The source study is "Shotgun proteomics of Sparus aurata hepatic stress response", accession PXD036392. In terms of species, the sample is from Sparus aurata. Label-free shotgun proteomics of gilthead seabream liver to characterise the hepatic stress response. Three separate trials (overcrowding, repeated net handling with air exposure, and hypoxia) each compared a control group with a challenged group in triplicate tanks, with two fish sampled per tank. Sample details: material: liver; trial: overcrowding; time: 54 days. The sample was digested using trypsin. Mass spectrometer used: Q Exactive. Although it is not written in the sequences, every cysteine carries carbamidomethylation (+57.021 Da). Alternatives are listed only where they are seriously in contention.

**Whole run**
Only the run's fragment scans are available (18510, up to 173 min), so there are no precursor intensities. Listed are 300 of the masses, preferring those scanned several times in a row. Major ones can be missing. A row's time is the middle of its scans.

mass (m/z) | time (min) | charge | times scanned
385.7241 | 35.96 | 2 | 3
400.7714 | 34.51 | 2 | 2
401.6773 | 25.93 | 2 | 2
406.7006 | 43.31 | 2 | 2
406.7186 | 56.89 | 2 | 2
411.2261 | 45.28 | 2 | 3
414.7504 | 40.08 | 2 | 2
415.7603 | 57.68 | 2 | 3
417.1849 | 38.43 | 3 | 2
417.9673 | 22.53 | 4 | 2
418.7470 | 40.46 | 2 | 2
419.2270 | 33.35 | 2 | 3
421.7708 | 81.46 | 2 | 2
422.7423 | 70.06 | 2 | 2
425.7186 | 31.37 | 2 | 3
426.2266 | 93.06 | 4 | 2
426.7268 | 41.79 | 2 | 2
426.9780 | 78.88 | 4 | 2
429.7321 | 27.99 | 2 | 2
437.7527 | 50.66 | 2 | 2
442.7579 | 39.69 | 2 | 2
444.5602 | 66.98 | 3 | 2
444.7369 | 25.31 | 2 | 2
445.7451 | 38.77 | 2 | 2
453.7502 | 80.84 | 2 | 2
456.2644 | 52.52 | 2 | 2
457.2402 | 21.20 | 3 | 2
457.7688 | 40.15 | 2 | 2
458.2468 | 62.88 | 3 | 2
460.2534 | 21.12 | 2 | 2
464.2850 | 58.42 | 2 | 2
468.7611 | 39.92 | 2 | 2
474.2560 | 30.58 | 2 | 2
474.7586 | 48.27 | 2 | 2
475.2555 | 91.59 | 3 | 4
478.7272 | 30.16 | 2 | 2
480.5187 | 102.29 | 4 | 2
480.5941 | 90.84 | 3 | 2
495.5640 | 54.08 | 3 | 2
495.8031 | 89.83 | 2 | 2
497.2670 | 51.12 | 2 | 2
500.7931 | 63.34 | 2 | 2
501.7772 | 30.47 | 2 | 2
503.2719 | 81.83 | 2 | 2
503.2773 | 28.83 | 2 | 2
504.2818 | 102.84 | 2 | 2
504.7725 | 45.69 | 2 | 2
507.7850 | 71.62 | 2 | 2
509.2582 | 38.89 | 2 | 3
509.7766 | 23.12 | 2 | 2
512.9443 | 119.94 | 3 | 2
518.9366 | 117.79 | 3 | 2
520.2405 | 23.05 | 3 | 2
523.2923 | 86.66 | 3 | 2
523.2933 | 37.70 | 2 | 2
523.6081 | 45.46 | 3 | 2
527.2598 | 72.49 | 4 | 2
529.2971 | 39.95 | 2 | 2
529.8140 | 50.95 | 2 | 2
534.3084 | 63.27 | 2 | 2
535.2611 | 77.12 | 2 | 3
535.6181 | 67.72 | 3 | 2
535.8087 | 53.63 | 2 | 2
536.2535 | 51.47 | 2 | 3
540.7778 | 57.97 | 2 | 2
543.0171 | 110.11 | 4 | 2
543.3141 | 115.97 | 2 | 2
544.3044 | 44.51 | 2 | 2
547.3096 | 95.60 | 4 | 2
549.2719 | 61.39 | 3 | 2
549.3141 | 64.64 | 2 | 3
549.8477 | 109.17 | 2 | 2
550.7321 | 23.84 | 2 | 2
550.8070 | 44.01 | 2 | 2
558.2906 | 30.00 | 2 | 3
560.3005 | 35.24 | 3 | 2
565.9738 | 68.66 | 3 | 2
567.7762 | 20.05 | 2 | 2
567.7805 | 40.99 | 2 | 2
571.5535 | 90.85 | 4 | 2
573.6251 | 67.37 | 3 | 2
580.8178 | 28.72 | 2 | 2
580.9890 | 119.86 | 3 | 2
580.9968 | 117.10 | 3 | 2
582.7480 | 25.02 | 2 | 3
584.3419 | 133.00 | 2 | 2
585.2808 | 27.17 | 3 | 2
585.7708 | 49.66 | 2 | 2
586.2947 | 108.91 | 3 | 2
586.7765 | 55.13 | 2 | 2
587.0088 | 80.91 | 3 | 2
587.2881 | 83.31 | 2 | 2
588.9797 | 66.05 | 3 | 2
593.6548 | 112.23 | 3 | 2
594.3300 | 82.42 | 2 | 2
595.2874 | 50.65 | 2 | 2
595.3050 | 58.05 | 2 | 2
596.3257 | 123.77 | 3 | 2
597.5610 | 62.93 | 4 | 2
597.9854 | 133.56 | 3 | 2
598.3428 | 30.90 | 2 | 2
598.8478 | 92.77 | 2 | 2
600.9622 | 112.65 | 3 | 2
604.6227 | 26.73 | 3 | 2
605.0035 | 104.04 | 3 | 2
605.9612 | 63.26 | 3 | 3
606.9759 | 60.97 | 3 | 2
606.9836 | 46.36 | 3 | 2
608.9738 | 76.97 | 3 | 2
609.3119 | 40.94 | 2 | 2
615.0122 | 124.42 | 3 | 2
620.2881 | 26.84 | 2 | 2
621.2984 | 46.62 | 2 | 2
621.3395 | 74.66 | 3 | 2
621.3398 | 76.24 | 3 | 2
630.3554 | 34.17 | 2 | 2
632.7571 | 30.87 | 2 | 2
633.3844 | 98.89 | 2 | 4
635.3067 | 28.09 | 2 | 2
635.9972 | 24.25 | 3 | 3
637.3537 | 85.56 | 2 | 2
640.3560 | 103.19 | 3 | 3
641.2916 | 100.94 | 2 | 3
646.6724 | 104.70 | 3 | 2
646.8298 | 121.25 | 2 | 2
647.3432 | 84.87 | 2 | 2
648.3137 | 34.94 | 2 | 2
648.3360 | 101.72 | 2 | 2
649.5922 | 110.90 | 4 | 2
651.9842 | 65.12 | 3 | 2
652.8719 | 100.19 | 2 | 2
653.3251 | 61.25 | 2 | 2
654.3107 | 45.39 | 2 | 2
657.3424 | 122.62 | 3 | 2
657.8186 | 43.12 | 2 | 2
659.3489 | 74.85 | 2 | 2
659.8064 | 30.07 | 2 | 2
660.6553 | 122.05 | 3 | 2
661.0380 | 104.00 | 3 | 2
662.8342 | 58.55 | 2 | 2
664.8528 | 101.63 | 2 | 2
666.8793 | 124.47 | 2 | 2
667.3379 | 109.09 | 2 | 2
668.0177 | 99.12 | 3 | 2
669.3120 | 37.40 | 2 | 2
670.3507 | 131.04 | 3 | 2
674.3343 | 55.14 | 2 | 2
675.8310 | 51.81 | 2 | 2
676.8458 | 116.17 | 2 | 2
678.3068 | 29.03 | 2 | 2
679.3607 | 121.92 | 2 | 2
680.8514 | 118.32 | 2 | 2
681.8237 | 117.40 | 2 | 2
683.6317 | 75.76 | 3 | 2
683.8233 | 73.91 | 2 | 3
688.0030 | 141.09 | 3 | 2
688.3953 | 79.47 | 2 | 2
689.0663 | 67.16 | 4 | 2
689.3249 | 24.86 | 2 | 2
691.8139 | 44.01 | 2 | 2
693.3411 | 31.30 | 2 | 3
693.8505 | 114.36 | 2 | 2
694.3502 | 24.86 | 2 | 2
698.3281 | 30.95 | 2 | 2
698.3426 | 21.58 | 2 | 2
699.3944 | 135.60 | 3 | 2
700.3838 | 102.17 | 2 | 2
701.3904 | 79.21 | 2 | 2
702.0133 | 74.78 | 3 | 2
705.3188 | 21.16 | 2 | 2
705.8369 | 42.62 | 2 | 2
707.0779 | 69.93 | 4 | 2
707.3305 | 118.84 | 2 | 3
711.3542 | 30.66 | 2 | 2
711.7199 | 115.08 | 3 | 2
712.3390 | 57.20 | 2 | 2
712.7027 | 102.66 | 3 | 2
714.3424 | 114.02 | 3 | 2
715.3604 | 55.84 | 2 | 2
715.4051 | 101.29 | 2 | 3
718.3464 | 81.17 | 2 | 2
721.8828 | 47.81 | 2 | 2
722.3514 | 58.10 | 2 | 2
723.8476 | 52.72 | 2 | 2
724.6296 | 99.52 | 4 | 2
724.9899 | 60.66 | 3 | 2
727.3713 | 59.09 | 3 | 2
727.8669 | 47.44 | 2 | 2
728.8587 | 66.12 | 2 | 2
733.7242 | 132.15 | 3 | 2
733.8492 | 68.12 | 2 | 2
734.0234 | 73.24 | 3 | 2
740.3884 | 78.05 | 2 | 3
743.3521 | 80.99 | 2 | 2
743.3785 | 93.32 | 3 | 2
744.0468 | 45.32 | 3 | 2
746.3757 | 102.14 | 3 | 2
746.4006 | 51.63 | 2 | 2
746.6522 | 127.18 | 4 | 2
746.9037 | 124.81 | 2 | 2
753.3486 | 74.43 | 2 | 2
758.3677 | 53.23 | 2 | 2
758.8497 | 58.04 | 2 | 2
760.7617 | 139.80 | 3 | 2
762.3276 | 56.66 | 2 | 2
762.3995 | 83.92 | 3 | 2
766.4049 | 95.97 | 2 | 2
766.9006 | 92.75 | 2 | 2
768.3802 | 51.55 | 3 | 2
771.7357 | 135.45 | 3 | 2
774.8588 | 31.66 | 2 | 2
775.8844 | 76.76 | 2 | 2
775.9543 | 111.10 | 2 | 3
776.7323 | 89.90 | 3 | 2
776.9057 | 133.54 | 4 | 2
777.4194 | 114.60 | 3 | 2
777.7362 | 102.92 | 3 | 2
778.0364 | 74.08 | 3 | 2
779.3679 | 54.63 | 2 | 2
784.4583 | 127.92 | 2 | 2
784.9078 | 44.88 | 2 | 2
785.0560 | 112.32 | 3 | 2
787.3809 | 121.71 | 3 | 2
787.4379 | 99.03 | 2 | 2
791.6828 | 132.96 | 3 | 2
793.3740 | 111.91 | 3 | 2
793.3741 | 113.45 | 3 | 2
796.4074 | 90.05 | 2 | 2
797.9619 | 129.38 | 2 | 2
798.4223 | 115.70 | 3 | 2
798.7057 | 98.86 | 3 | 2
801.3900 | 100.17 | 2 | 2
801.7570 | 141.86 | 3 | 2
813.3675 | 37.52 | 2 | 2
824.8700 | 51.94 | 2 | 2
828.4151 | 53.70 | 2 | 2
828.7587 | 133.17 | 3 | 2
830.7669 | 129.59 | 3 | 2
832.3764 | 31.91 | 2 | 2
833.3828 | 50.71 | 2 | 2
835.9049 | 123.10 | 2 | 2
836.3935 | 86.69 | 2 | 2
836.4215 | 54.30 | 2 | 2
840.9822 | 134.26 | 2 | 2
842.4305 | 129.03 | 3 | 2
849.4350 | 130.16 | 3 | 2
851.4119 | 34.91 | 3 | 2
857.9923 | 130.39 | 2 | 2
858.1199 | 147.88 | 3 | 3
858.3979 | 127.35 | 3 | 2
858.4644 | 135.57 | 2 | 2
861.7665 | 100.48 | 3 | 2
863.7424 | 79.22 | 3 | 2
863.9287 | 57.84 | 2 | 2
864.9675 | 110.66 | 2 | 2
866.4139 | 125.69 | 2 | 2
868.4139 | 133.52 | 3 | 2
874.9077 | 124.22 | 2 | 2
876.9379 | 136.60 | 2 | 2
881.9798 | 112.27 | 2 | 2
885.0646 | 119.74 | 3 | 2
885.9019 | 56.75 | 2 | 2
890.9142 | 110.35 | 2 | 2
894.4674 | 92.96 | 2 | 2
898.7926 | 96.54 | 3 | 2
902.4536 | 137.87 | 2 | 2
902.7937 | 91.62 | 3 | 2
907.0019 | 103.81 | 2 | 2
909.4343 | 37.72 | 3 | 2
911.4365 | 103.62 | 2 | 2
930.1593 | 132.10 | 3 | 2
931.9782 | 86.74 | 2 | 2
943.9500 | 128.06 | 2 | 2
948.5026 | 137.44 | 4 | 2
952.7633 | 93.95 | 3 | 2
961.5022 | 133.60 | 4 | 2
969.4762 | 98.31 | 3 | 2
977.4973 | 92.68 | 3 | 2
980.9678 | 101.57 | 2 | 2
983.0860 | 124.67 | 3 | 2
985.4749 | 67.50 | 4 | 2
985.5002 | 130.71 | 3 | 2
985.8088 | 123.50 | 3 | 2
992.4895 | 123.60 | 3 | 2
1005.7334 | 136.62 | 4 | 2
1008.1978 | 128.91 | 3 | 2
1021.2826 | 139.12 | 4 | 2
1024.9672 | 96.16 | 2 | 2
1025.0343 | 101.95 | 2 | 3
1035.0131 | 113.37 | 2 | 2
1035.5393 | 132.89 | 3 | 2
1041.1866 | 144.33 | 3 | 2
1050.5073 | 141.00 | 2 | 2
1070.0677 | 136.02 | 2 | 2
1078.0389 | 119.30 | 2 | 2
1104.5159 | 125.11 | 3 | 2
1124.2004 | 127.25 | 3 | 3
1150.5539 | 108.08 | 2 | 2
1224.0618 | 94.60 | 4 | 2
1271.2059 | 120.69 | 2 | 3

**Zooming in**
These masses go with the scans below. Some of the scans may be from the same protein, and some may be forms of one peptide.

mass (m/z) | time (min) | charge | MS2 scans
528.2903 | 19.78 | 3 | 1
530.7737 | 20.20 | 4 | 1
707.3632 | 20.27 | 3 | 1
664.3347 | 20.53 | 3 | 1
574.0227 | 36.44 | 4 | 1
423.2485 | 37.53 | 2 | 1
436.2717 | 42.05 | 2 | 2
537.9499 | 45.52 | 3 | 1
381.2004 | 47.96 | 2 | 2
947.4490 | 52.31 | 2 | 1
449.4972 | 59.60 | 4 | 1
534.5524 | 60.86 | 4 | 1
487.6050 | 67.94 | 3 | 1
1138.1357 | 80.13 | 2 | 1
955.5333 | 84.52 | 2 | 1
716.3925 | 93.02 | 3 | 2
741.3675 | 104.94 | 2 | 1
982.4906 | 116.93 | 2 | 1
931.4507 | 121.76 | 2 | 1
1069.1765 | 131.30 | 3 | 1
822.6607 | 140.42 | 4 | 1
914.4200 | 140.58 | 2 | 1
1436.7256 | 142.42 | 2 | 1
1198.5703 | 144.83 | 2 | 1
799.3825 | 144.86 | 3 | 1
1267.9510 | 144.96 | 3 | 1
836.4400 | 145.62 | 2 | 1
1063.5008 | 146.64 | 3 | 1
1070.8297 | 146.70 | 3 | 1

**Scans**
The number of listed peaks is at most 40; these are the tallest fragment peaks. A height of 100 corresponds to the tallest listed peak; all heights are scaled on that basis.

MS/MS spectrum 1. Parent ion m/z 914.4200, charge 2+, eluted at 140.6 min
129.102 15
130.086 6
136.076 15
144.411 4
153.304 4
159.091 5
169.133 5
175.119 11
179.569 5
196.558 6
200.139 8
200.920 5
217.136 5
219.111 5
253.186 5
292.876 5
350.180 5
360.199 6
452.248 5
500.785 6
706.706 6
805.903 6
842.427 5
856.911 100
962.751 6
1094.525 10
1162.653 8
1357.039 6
Peptide: unidentified

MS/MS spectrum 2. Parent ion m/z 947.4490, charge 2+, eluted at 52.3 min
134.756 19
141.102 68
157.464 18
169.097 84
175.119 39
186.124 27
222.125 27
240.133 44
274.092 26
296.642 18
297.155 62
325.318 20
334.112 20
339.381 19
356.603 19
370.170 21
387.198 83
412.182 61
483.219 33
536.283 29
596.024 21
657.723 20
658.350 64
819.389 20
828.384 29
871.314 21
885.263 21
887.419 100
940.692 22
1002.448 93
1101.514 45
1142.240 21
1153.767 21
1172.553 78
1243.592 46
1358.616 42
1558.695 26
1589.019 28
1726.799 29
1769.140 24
Peptide: APAPAQDAAVDGGDASLPDR
How sure: 0.99
Assignments: 887.419 y9; 1002.448 y10; 169.097 b2; 387.198 y3; 1172.553 y12; 141.102 a2; 658.350 y6; 297.155 internal PAQ; 412.182 internal PAQD; 1243.592 y13; 1101.514 y11; 240.133 b3; 1358.616 y14; 175.119 y1; 483.219 internal PAQDA; 536.283 b6; 222.125 b3-H2O; 370.170 y3-NH3

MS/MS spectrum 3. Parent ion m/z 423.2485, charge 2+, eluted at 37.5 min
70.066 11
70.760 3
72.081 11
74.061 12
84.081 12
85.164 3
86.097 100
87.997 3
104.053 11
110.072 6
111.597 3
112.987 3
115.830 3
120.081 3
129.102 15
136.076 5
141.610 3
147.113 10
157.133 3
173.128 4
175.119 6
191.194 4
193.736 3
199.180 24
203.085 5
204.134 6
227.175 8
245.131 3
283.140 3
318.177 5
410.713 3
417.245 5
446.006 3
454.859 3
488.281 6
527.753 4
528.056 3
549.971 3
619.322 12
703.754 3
Peptide: ILMAVNGK
How sure: 0.99
Assignments: 86.097 Imm-L/I; 199.180 a2; 129.102 y1-H2O; 84.081 Imm-K-NH3; 619.322 y6; 72.081 Imm-V; 104.053 Imm-M; 147.113 y1; 227.175 b2; 488.281 y5; 204.134 y2; 318.177 y3; 417.245 y4; 203.085 internal MA; 245.131 internal LM

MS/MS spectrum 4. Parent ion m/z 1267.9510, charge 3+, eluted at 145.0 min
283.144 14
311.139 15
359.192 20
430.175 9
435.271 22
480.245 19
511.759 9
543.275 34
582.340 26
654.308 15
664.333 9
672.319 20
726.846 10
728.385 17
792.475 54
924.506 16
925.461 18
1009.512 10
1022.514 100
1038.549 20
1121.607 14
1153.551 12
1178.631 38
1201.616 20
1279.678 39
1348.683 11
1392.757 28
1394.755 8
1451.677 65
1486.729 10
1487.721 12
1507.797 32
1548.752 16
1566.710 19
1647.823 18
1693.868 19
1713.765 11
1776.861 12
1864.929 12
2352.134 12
Peptide: MVLNRNPVNYFAEVEQLAFDPSNMPPGVEPSPDK
How sure: 0.99
Assignments: 1022.514 y10; 1451.677 y14; 543.275 y5; 359.192 y3; 1038.549 b9; 672.319 y6; 1201.616 b10; 480.245 internal PPGVE; 1566.710 y15; 1647.823 b14; 925.461 y9; 728.385 b6; 924.506 b8; 1548.752 b13; 311.139 internal YF; 654.308 y6-H2O; 283.144 internal YF-CO; 1153.551 y11; 1487.721 b26 2+; 1776.861 b15; 1713.765 y16; 1348.683 b11; 1009.512 b17 2+; 430.175 internal PSNM; 511.759 y10 2+

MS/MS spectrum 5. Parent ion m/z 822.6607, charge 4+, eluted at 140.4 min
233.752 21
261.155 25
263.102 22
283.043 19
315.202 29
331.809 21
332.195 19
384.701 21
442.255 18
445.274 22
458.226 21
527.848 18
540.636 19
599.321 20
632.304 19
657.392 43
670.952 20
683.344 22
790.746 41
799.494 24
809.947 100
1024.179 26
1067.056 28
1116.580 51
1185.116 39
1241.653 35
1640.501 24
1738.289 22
Peptide: AFDDEDIIHVEGNVDPVRDIEIIHEELR
How sure: 0.60
Runners-up: none of these (0.40)
Assignments: 809.947 y13 2+; 1116.580 y19 2+; 1185.116 y20 2+; 1241.653 y21 2+; 1067.056 y18 2+; 683.344 y5

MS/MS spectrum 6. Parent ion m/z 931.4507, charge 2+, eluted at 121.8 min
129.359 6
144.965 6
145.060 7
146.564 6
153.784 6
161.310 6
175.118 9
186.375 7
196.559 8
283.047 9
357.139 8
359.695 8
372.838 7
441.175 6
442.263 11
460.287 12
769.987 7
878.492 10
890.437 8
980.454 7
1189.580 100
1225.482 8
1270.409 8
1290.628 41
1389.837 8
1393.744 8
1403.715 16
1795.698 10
Peptide: DASGQLTPTTWEDALTR
How sure: 0.90
Assignments: 1189.580 y10; 1290.628 y11; 1403.715 y12; 460.287 y4; 175.118 y1; 890.437 y7; 145.060 internal SG; 441.175 b5-H2O

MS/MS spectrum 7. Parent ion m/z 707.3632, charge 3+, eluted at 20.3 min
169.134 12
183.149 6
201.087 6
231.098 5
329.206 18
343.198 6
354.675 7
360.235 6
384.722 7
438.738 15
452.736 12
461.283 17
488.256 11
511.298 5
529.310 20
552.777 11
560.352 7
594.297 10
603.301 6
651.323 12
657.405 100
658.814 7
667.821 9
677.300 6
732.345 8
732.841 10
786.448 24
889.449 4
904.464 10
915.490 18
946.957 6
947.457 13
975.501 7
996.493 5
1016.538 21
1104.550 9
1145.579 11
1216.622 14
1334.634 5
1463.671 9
Peptide: KVN[+0.9840]GNHGPVAETEEPVTGRK
How sure: 0.99
Assignments: 657.405 y6; 786.448 y7; 1016.538 y9; 915.490 y8; 329.206 y6 2+; 461.283 y4; 1216.622 y11; 947.457 y18 2+ isotope; 452.736 b9 2+; 651.323 b6; 1145.579 y10; 488.256 b10 2+; 552.777 b11 2+; 594.297 b12-H2O 2+; 904.464 b9; 732.841 b14 2+ isotope; 1463.671 b14; 667.821 b13 2+; 1104.550 b11; 732.345 b14 2+; 384.722 y7-H2O 2+; 975.501 b10; 658.814 b13-H2O 2+; 560.352 y5; 354.675 b7 2+; 201.087 internal AE; 603.301 b12 2+; 946.957 y18 2+; 360.235 y3; 343.198 b3; 996.493 y19 2+; 511.298 internal PVTGR; 231.098 internal ET; 1334.634 b13; 889.449 y17 2+

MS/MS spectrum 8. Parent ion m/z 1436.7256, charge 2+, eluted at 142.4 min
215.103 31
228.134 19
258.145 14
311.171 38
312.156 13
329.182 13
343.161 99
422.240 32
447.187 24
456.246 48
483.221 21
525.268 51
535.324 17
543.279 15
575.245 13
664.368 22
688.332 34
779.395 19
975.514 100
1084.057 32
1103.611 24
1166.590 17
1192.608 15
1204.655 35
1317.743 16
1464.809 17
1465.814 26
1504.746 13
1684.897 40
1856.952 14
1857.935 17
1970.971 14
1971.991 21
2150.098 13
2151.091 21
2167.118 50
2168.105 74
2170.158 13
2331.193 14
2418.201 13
Peptide: DVQLSYPVNGDGYFLTKPVDELFQK
How sure: 0.99
Assignments: 975.514 y8; 343.161 b3; 2168.105 y19 isotope; 525.268 b5-H2O; 2167.118 y19; 456.246 b4; 1684.897 y14; 311.171 internal PVN; 1204.655 y10; 688.332 b6-H2O; 1084.057 y19 2+; 422.240 y3; 215.103 b2; 1465.814 y12 isotope; 1103.611 y9; 664.368 y5; 483.221 internal PVNGD; 2151.091 y19-NH3 isotope; 779.395 y6; 228.134 internal VQ; 535.324 y4; 1464.809 y12; 1317.743 y11; 543.279 b5; 1856.952 y16; 258.145 y2-NH3; 312.156 internal PVD; 2150.098 y19-NH3; 329.182 internal QLS

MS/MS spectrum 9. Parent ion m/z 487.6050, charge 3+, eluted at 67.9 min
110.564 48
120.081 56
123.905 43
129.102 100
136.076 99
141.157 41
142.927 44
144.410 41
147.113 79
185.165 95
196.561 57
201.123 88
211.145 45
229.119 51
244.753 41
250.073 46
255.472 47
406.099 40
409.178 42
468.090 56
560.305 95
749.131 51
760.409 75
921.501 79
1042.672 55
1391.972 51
Peptide: unassigned

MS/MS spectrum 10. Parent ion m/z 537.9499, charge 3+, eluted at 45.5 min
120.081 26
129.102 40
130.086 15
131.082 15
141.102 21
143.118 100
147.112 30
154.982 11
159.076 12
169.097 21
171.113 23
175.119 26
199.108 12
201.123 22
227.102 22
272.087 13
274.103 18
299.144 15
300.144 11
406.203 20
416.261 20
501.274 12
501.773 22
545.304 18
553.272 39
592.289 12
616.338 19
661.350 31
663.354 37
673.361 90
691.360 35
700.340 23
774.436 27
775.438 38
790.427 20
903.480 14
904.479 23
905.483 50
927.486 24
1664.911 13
Peptide: AVEGSLQHVVNETTK
How sure: 0.90
Assignments: 143.118 a2; 129.102 y1-H2O; 691.360 y6; 147.112 y1; 927.486 y8; 171.113 b2; 501.773 b10-H2O 2+; 790.427 y7; 274.103 internal EGS; 130.086 y1-NH3; 592.289 y5

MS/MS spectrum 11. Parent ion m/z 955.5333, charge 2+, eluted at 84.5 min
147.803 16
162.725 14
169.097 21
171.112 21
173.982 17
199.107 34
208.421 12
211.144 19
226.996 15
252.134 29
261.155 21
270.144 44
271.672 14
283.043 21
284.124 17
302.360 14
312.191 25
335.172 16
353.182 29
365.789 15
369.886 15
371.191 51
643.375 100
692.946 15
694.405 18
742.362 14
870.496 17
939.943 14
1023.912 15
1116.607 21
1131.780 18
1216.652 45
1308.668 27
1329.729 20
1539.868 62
Peptide: TPATPLLTSSAVQPATLNK
How sure: 0.90
Assignments: 643.375 y6; 1539.868 y15; 371.191 b4; 1216.652 y12; 270.144 b3; 199.107 b2; 353.182 b4-H2O; 252.134 b3-H2O; 312.191 internal TPL; 169.097 internal PA; 171.112 a2; 261.155 y2; 1329.729 y13; 211.144 internal PL; 694.405 b7; 870.496 y8

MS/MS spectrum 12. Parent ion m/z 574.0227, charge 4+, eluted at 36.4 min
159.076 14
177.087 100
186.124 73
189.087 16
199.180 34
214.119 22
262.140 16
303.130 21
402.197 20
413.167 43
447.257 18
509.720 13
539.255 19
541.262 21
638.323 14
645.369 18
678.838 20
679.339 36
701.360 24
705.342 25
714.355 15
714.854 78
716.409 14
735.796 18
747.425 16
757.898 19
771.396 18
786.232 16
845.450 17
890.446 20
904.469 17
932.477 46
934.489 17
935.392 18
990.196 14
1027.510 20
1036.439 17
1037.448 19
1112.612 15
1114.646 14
Peptide: LLKPGEEPTEYTDDEEGKDK
How sure: 0.90
Assignments: 199.180 a2; 705.342 y6; 1037.448 y9 isotope; 935.392 y8; 447.257 y4; 1036.439 y9; 262.140 y2; 509.720 y9-H2O 2+

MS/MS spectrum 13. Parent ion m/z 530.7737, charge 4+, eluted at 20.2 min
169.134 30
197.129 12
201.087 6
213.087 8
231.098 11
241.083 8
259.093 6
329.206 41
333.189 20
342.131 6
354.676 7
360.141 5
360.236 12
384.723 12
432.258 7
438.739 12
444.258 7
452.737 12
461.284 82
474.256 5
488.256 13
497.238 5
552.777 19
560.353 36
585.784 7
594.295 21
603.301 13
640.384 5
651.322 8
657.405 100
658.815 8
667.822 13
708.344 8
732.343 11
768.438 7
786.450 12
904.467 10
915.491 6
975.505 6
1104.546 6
Same neutral mass as scan 7, in a different charge state and at about the same time. Shared peaks include scan 7's b14 2+, y3, y4, y5, y6, y6 2+, y7 and y8.
Peptide: KVN[+0.9840]GNHGPVAETEEPVTGRK
How sure: 0.80
Runners-up: KVNGN[+0.9840]HGPVAETEEPVTGRK (0.15)
Assignments (first sequence): 657.405 y6; 461.284 y4; 329.206 y6 2+; 560.353 y5; 169.134 internal PV-CO; 594.295 b12-H2O 2+; 552.777 b11 2+; 667.822 b13 2+; 488.256 b10 2+; 603.301 b12 2+; 384.723 y7-H2O 2+; 360.236 y3; 452.737 b9 2+; 786.450 y7; 197.129 internal PV; 231.098 internal ET; 732.343 b14 2+; 904.467 b9; 651.322 b6; 213.087 internal ET-H2O; 241.083 internal EE-H2O; 708.344 b7; 658.815 b13-H2O 2+; 768.438 y7-H2O; 354.676 b7 2+; 444.258 y4-NH3; 259.093 internal EE; 975.505 b10; 1104.546 b11; 201.087 internal AE; 915.491 y8; 342.131 internal ETE-H2O; 497.238 b5-NH3; 640.384 y6-NH3; 360.141 internal ETE

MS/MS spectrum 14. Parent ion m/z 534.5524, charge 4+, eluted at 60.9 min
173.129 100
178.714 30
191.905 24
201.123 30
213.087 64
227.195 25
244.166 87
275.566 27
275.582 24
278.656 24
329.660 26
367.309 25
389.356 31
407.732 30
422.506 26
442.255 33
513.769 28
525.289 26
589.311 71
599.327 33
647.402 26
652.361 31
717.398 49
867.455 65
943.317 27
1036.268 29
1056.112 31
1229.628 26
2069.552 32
Peptide: IFRGDKPPDLGEVEKPLPK
How sure: 0.90
Assignments: 244.166 y2; 589.311 b5; 717.398 b6; 652.361 y12-H2O 2+; 407.732 b7 2+; 513.769 b9 2+

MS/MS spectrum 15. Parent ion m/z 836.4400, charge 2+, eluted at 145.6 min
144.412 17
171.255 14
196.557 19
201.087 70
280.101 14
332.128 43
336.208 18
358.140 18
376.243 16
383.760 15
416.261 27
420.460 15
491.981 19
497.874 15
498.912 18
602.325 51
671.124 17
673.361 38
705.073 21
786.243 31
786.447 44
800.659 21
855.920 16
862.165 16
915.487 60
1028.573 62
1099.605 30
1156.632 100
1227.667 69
Peptide: EAMLAGALEIAGEIAGR
How sure: 0.99
Assignments: 1156.632 y12; 201.087 b2; 1227.667 y13; 1028.573 y10; 915.487 y9; 602.325 y6; 786.447 y8; 332.128 b3; 673.361 y7; 1099.605 y11; 416.261 y4

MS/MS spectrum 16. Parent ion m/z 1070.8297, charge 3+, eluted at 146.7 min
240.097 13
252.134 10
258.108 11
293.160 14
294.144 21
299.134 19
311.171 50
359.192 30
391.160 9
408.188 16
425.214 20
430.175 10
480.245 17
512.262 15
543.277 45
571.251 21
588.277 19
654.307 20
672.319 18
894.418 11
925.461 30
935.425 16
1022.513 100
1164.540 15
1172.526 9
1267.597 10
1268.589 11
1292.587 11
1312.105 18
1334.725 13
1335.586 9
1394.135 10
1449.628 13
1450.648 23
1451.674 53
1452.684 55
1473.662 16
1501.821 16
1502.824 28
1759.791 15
Peptide: NPVNYFAEVEQLAFDPSNMPPGVEPSPDK with a sodium ion in place of a proton (+21.982 Da); the site is not settled
How sure: 0.40
Runners-up: none of these (0.60)
Assignments: 1022.513 y10; 1452.684 y14 isotope; 1451.674 y14; 311.171 b3; 543.277 y5; 925.461 y9; 359.192 y3; 1450.648 y26 2+; 294.144 b3-NH3; 571.251 b5-NH3; 425.214 b4; 654.307 y6-H2O; 588.277 b5; 299.134 internal PSN; 1312.105 y24 2+; 672.319 y6; 480.245 internal PPGVE; 935.425 b8; 408.188 b4-NH3; 1759.791 b15; 293.160 b3-H2O; 252.134 internal PPG; 1267.597 y12; 430.175 internal PSNM

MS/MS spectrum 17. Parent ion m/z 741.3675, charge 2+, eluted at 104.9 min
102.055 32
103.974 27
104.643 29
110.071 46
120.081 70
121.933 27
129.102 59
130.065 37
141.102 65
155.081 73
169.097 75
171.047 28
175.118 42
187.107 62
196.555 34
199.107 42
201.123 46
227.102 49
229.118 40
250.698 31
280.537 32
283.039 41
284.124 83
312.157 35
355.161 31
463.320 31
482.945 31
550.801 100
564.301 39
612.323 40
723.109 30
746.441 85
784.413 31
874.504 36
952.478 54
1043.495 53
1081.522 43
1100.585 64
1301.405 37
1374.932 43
Peptide: no confident match

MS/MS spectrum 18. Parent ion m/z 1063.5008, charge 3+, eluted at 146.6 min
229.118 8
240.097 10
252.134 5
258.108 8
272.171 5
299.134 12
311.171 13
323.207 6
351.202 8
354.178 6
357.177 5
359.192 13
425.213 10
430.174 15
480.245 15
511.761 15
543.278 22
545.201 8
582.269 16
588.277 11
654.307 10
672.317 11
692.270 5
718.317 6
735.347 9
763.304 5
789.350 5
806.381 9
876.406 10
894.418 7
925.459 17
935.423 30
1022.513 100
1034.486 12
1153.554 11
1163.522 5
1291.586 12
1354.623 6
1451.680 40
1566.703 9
Against scan 4, this peptide measures about 613.35 Da lighter. Recurring here: scan 4's y5, y6, y9, y10, y10 2+, y11, y14 and y15. Shifted by that mass: scan 4's b10 to 588.277 (b5 here), b11 to 735.347 (b6 here), b14 to 1034.486 (b9 here), b15 to 1163.522 (b10 here).
Peptide: NPVNYFAEVEQLAFDPSNMPPGVEPSPDK
How sure: 0.99
Assignments: 1022.513 y10; 1451.680 y14; 935.423 b8; 543.278 y5; 925.459 y9; 430.174 internal PSNM; 480.245 internal PPGVE; 511.761 y10 2+; 311.171 b3; 359.192 y3; 1034.486 b9; 299.134 internal PSN; 1291.586 b11; 588.277 b5; 672.317 y6; 1153.554 y11; 654.307 y6-H2O; 425.213 b4; 240.097 internal EQ-H2O; 735.347 b6; 1566.703 y15; 806.381 b7; 229.118 internal EV; 351.202 internal PPGV; 258.108 internal EQ; 1354.623 y13; 718.317 b6-NH3; 1163.522 b10; 357.177 internal VEQ; 252.134 internal PPG; 789.350 b7-NH3

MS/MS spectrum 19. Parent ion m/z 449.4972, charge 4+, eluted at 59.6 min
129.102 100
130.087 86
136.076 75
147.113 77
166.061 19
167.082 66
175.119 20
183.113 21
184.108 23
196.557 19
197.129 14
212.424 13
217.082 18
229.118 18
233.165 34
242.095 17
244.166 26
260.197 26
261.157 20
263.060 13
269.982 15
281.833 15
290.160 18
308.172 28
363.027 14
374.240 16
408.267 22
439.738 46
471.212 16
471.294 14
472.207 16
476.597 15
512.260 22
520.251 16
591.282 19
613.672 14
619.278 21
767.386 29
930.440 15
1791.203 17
Peptide: AVHPDYGNRVQALLNK
How sure: 0.90
Assignments: 129.102 y1-H2O; 130.087 y1-NH3; 147.113 y1; 136.076 Imm-Y; 308.172 b3; 244.166 y4 2+; 261.157 y2; 290.160 b3-H2O; 374.240 y3; 520.251 b5; 471.294 y8 2+

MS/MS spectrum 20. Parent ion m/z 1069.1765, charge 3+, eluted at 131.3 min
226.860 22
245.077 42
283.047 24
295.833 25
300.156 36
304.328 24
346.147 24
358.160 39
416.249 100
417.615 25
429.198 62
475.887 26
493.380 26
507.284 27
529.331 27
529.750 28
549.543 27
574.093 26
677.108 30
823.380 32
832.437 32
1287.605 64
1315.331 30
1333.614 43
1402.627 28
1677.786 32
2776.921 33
Peptide: ALDELMDGDIIVFQKDDPENDSSELPTAK
How sure: 0.90
Assignments: 416.249 y4; 1287.605 y12; 429.198 b4; 245.077 internal DE; 358.160 internal LDE; 300.156 b3; 832.437 y8; 823.380 y15 2+; 1402.627 y13; 529.331 y5

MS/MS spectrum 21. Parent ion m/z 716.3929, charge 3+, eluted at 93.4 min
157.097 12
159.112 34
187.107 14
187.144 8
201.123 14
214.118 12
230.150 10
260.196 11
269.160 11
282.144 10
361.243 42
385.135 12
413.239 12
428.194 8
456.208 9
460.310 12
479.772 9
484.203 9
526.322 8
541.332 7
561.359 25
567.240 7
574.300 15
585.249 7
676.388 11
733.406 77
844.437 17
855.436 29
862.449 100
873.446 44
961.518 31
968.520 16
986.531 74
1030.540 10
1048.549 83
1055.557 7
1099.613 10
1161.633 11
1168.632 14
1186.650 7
Peptide: VGGMTKPTTLISVEGDTVTLK
How sure: 0.99
Assignments: 862.449 y8; 1048.549 y10; 733.406 y7; 986.531 b10; 873.446 b9; 361.243 y3; 159.112 internal SV-CO; 961.518 y9; 855.436 b9-H2O; 561.359 y5; 844.437 b17 2+; 968.520 b10-H2O; 574.300 b6; 187.107 internal SV; 1168.632 b12-H2O; 201.123 internal IS; 460.310 y4; 413.239 internal PTTL; 214.118 b3; 157.097 b2; 1161.633 y11; 260.196 y2; 676.388 y6; 1030.540 y10-H2O; 1099.613 b11; 230.150 internal TK; 526.322 internal PTTLI; 428.194 b5-H2O; 1186.650 b12

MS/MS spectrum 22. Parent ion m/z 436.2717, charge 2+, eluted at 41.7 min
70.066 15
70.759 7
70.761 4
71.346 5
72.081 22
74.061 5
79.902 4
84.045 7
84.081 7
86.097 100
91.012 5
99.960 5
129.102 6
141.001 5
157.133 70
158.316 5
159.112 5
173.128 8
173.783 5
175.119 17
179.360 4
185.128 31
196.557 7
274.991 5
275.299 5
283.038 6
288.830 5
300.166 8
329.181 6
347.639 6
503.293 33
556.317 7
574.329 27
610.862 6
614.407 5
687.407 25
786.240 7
Peptide: ALLAEAKR
How sure: 0.95
Assignments: 86.097 Imm-L/I; 157.133 a2; 503.293 y4; 185.128 b2; 574.329 y5; 687.407 y6; 175.119 y1; 84.045 Imm-E-H2O; 84.081 Imm-K-NH3; 556.317 y5-H2O; 329.181 internal EAK

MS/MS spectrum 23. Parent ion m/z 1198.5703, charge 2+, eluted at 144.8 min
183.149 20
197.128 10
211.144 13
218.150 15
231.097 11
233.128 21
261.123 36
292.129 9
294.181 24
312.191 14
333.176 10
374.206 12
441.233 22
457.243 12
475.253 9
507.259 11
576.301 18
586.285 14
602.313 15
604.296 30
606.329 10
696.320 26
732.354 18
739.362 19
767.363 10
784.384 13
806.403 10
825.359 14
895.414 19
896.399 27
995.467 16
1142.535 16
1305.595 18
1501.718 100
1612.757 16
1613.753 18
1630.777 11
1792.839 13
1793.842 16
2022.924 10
Peptide: YPITEYQPVYFVAESFEDAK
How sure: 0.99
Assignments: 1501.718 y13; 261.123 b2; 604.296 b5; 896.399 y8; 696.320 y6; 294.181 internal PIT-H2O; 441.233 internal PITE; 233.128 a2; 183.149 internal PI-CO; 895.414 b7; 739.362 a6; 576.301 a5; 1305.595 y11; 732.354 internal PITEYQ; 1613.753 y14-NH3 isotope; 995.467 y9; 1793.842 y15 isotope; 1612.757 y14-NH3; 1142.535 y10; 218.150 y2; 312.191 internal PIT; 825.359 y7; 586.285 b5-H2O; 1792.839 y15; 211.144 internal PI; 374.206 b3; 457.243 b4-H2O; 507.259 internal PVYF; 231.097 internal TE; 2022.924 y17; 333.176 y3; 767.363 b6; 197.128 internal PV; 606.329 internal PVYFV; 475.253 b4; 292.129 internal YQ

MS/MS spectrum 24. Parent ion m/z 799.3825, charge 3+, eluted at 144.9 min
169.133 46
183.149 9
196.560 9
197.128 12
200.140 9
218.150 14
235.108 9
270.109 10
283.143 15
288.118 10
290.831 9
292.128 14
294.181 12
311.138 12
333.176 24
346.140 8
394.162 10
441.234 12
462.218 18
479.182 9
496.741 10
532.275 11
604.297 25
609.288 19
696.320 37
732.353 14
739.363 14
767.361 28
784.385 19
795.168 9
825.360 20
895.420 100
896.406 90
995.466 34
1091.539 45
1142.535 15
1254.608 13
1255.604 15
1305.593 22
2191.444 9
The same neutral mass as scan 23, in a different charge state and at about the same time. Shared peaks include that scan's y2, y3, y6, y7, y8, y9, y10 and y11.
Peptide: YPITEYQPVYFVAESFEDAK
How sure: 0.99
Assignments: 895.420 b7; 896.406 y8; 169.133 internal PV-CO; 1091.539 b9; 696.320 y6; 995.466 y9; 767.361 b6; 604.297 b5; 333.176 y3; 1305.593 y11; 825.360 y7; 609.288 y5; 462.218 y4; 1142.535 y10; 1255.604 b10 isotope; 283.143 internal YF-CO; 292.128 internal YQ; 732.353 internal PITEYQ; 218.150 y2; 739.363 a6; 1254.608 b10; 197.128 internal PV; 441.234 internal PITE; 311.138 internal YF; 394.162 internal TEY; 270.109 internal AES-H2O; 288.118 internal AES; 200.140 y2-H2O; 235.108 internal SF

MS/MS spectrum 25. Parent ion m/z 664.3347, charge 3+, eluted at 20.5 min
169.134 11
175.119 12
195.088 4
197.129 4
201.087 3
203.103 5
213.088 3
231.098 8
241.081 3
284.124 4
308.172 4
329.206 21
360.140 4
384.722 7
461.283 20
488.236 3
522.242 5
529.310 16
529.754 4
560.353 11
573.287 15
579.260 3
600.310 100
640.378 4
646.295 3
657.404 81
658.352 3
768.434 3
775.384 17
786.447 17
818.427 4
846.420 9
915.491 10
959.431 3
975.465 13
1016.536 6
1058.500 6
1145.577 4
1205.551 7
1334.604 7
Compared with scan 7, the neutral mass is about 129.09 Da lighter. The peaks in common include scan 7's y4, y5, y6, y6 2+, y7, y8, y9 and y10. Shifted by that mass, divided by the ion's charge: that scan's b6 to 522.242 (b5 here), b9 to 775.384 (b8 here), b10 to 846.420 (b9 here), b11 to 975.465 (b10 here), b11 2+ to 488.236 (b10 2+ here).
Peptide: VNGNHGPVAETEEPVTGRK
How sure: 0.99
Assignments: 657.404 y6; 329.206 y6 2+; 461.283 y4; 786.447 y7; 775.384 b8; 573.287 y10 2+; 975.465 b10; 560.353 y5; 169.134 internal PV-CO; 915.491 y8; 846.420 b9; 231.098 internal ET; 1334.604 b13; 384.722 y7-H2O 2+; 1205.551 b12; 1058.500 b11-H2O; 1016.536 y9; 522.242 b5; 203.103 internal ET-CO; 197.129 internal PV; 529.754 b11-H2O 2+; 360.140 internal ETE; 640.378 y6-NH3; 195.088 internal HG; 818.427 a9; 1145.577 y10; 201.087 internal AE; 579.260 b6; 488.236 b10 2+; 213.088 internal ET-H2O; 768.434 y7-H2O; 658.352 y12 2+

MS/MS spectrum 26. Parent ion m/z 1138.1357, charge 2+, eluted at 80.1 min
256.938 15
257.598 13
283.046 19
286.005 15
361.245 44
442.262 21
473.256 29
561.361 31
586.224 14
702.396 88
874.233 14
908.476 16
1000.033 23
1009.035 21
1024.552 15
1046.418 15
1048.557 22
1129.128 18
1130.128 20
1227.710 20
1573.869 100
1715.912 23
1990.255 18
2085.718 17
Against scan 21, the neutral mass is about 128.10 Da heavier. Shared peaks include that scan's y3, y5 and y10. Moved by the same mass, divided by the ion's charge: that scan's b6 to 702.396 (b7 here), b11 to 1227.710 (b12 here), b17 2+ to 908.476 (b18 2+ here).
Peptide: KVGGMTKPTTLISVEGDTVTLK
How sure: 0.90
Assignments: 1573.869 y15; 702.396 b7; 361.245 y3; 561.361 y5; 473.256 b5; 1000.033 b20-NH3 2+; 1048.557 y10; 1227.710 b12; 1129.128 parent-H2O 2+; 908.476 b18 2+; 1024.552 y20 2+

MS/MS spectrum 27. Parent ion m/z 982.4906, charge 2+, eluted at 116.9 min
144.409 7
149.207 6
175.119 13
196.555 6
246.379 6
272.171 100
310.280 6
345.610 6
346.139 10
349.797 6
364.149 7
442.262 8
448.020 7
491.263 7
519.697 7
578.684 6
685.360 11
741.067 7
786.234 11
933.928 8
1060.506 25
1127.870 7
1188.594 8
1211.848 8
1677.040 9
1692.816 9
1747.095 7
Peptide: DFTIADLKPYDGLQDPR
How sure: 0.90
Assignments: 272.171 y2; 1060.506 y9; 175.119 y1; 685.360 y6; 346.139 b3-H2O; 1692.816 b15; 1188.594 y10; 364.149 b3

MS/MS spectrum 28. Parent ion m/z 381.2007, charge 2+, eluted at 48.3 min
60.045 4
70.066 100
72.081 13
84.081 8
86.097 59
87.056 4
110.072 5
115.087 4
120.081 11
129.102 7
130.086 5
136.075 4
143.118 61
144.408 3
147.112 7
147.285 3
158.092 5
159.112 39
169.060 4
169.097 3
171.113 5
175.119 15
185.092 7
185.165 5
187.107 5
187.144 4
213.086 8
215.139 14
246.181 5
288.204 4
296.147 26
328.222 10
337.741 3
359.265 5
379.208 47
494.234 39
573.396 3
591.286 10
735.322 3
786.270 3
Peptide: GLPDGFR
How sure: 0.95
Assignments: 70.066 Imm-P; 143.118 a2; 86.097 Imm-L/I; 379.208 y3; 494.234 y4; 296.147 y5 2+; 175.119 y1; 120.081 Imm-F; 591.286 y5; 213.086 internal PD; 185.092 internal PD-CO; 171.113 b2; 158.092 y1-NH3

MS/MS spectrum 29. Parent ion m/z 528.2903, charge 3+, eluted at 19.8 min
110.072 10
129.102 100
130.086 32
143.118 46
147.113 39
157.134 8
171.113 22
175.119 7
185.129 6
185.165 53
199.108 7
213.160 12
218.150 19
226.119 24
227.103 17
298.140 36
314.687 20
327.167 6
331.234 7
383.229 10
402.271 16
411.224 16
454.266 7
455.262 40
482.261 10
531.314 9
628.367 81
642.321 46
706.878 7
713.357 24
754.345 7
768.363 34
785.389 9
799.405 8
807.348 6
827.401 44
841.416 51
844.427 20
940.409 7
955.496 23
Peptide: AVAREDANKPEALAK
How sure: 0.99
Assignments: 129.102 y1-H2O; 628.367 y6; 642.321 b6; 143.118 a2; 827.401 b8; 147.113 y1; 298.140 internal PEA; 130.086 y1-NH3; 713.357 b7; 955.496 b9; 171.113 b2; 314.687 y6 2+; 218.150 y2; 227.103 internal PE; 411.224 internal PEAL; 402.271 y4; 482.261 internal PEALA; 531.314 y5; 157.134 internal AL-CO; 799.405 a8; 199.108 internal PE-CO; 331.234 y3; 706.878 y13 2+; 185.129 internal AL

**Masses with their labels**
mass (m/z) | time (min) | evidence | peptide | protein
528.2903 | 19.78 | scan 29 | AVAREDANKPEALAK | HNRNPA0
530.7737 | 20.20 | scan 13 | KVN[+0.9840]GNHGPVAETEEPVTGRK (site uncertain) | PAH
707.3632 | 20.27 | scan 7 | KVN[+0.9840]GNHGPVAETEEPVTGRK | PAH
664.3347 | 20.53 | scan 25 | VNGNHGPVAETEEPVTGRK | PAH
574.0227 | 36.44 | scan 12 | LLKPGEEPTEYTDDEEGKDK | PGRMC1
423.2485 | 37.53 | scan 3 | ILMAVNGK | PGRMC1
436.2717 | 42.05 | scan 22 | ALLAEAKR | a variant or close relative of VCL
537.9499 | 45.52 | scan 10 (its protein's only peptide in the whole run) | AVEGSLQHVVNETTK | MTCH2 (rests on one peptide)
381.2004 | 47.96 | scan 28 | GLPDGFR | CAT
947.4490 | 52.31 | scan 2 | APAPAQDAAVDGGDASLPDR | hpxb
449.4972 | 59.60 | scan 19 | AVHPDYGNRVQALLNK | CAT
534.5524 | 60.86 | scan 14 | IFRGDKPPDLGEVEKPLPK | PGRMC1
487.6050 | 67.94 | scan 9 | not assigned | -
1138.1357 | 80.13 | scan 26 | KVGGMTKPTTLISVEGDTVTLK | H-FABP
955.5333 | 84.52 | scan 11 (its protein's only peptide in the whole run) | TPATPLLTSSAVQPATLNK | AGPS (rests on one peptide)
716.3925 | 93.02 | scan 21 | VGGMTKPTTLISVEGDTVTLK | H-FABP
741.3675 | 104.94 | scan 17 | not assigned | -
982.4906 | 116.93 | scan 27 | DFTIADLKPYDGLQDPR | PGRMC1
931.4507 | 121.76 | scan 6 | DASGQLTPTTWEDALTR | NDUFS1
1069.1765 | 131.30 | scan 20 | ALDELMDGDIIVFQKDDPENDSSELPTAK | USP7
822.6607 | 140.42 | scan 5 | AFDDEDIIHVEGNVDPVRDIEIIHEELR (uncertain) | Obg-like ATPase 1 (A0A671YQK5), if the peptide is right
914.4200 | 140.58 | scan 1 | not assigned | -
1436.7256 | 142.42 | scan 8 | DVQLSYPVNGDGYFLTKPVDELFQK | Carboxylic ester hydrolase (A0A671U248)
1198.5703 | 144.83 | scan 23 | YPITEYQPVYFVAESFEDAK | PAH
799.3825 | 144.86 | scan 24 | YPITEYQPVYFVAESFEDAK | PAH
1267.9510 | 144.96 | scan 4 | MVLNRNPVNYFAEVEQLAFDPSNMPPGVEPSPDK | CAT
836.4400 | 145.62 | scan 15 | EAMLAGALEIAGEIAGR | ECH1
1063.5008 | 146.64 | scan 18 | NPVNYFAEVEQLAFDPSNMPPGVEPSPDK | CAT
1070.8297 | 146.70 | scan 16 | NPVNYFAEVEQLAFDPSNMPPGVEPSPDK with a sodium ion in place of a proton (+21.982 Da); the site is not settled (only a guess) | CAT, if the peptide is right

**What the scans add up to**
- Scans 3, 12, 14 and 27: 4 peptides of Membrane-associated progesterone receptor component 1 (PGRMC1, A0A671UIM2). These scans cover residues 38-56, 61-85 and 159-178 of its 181 residues.
- Scans 4, 18, 19 and 28: 4 peptides of Catalase (CAT, M9P0A8). These scans cover residues 204-210, 316-349 and 484-499 of its 529 residues. Scan 16 may belong here too.
- Scans 7, 13, 23, 24 and 25: 3 peptides of Phenylalanine-4-hydroxylase (PAH, A0A671WT04). These scans cover residues 7-26 and 386-405 of its 467 residues.
- Scans 21 and 26: 2 peptides of Cellular retinoic acid-binding protein 1 (H-FABP, M9P0N9). These scans cover residues 32-53 of its 133 residues.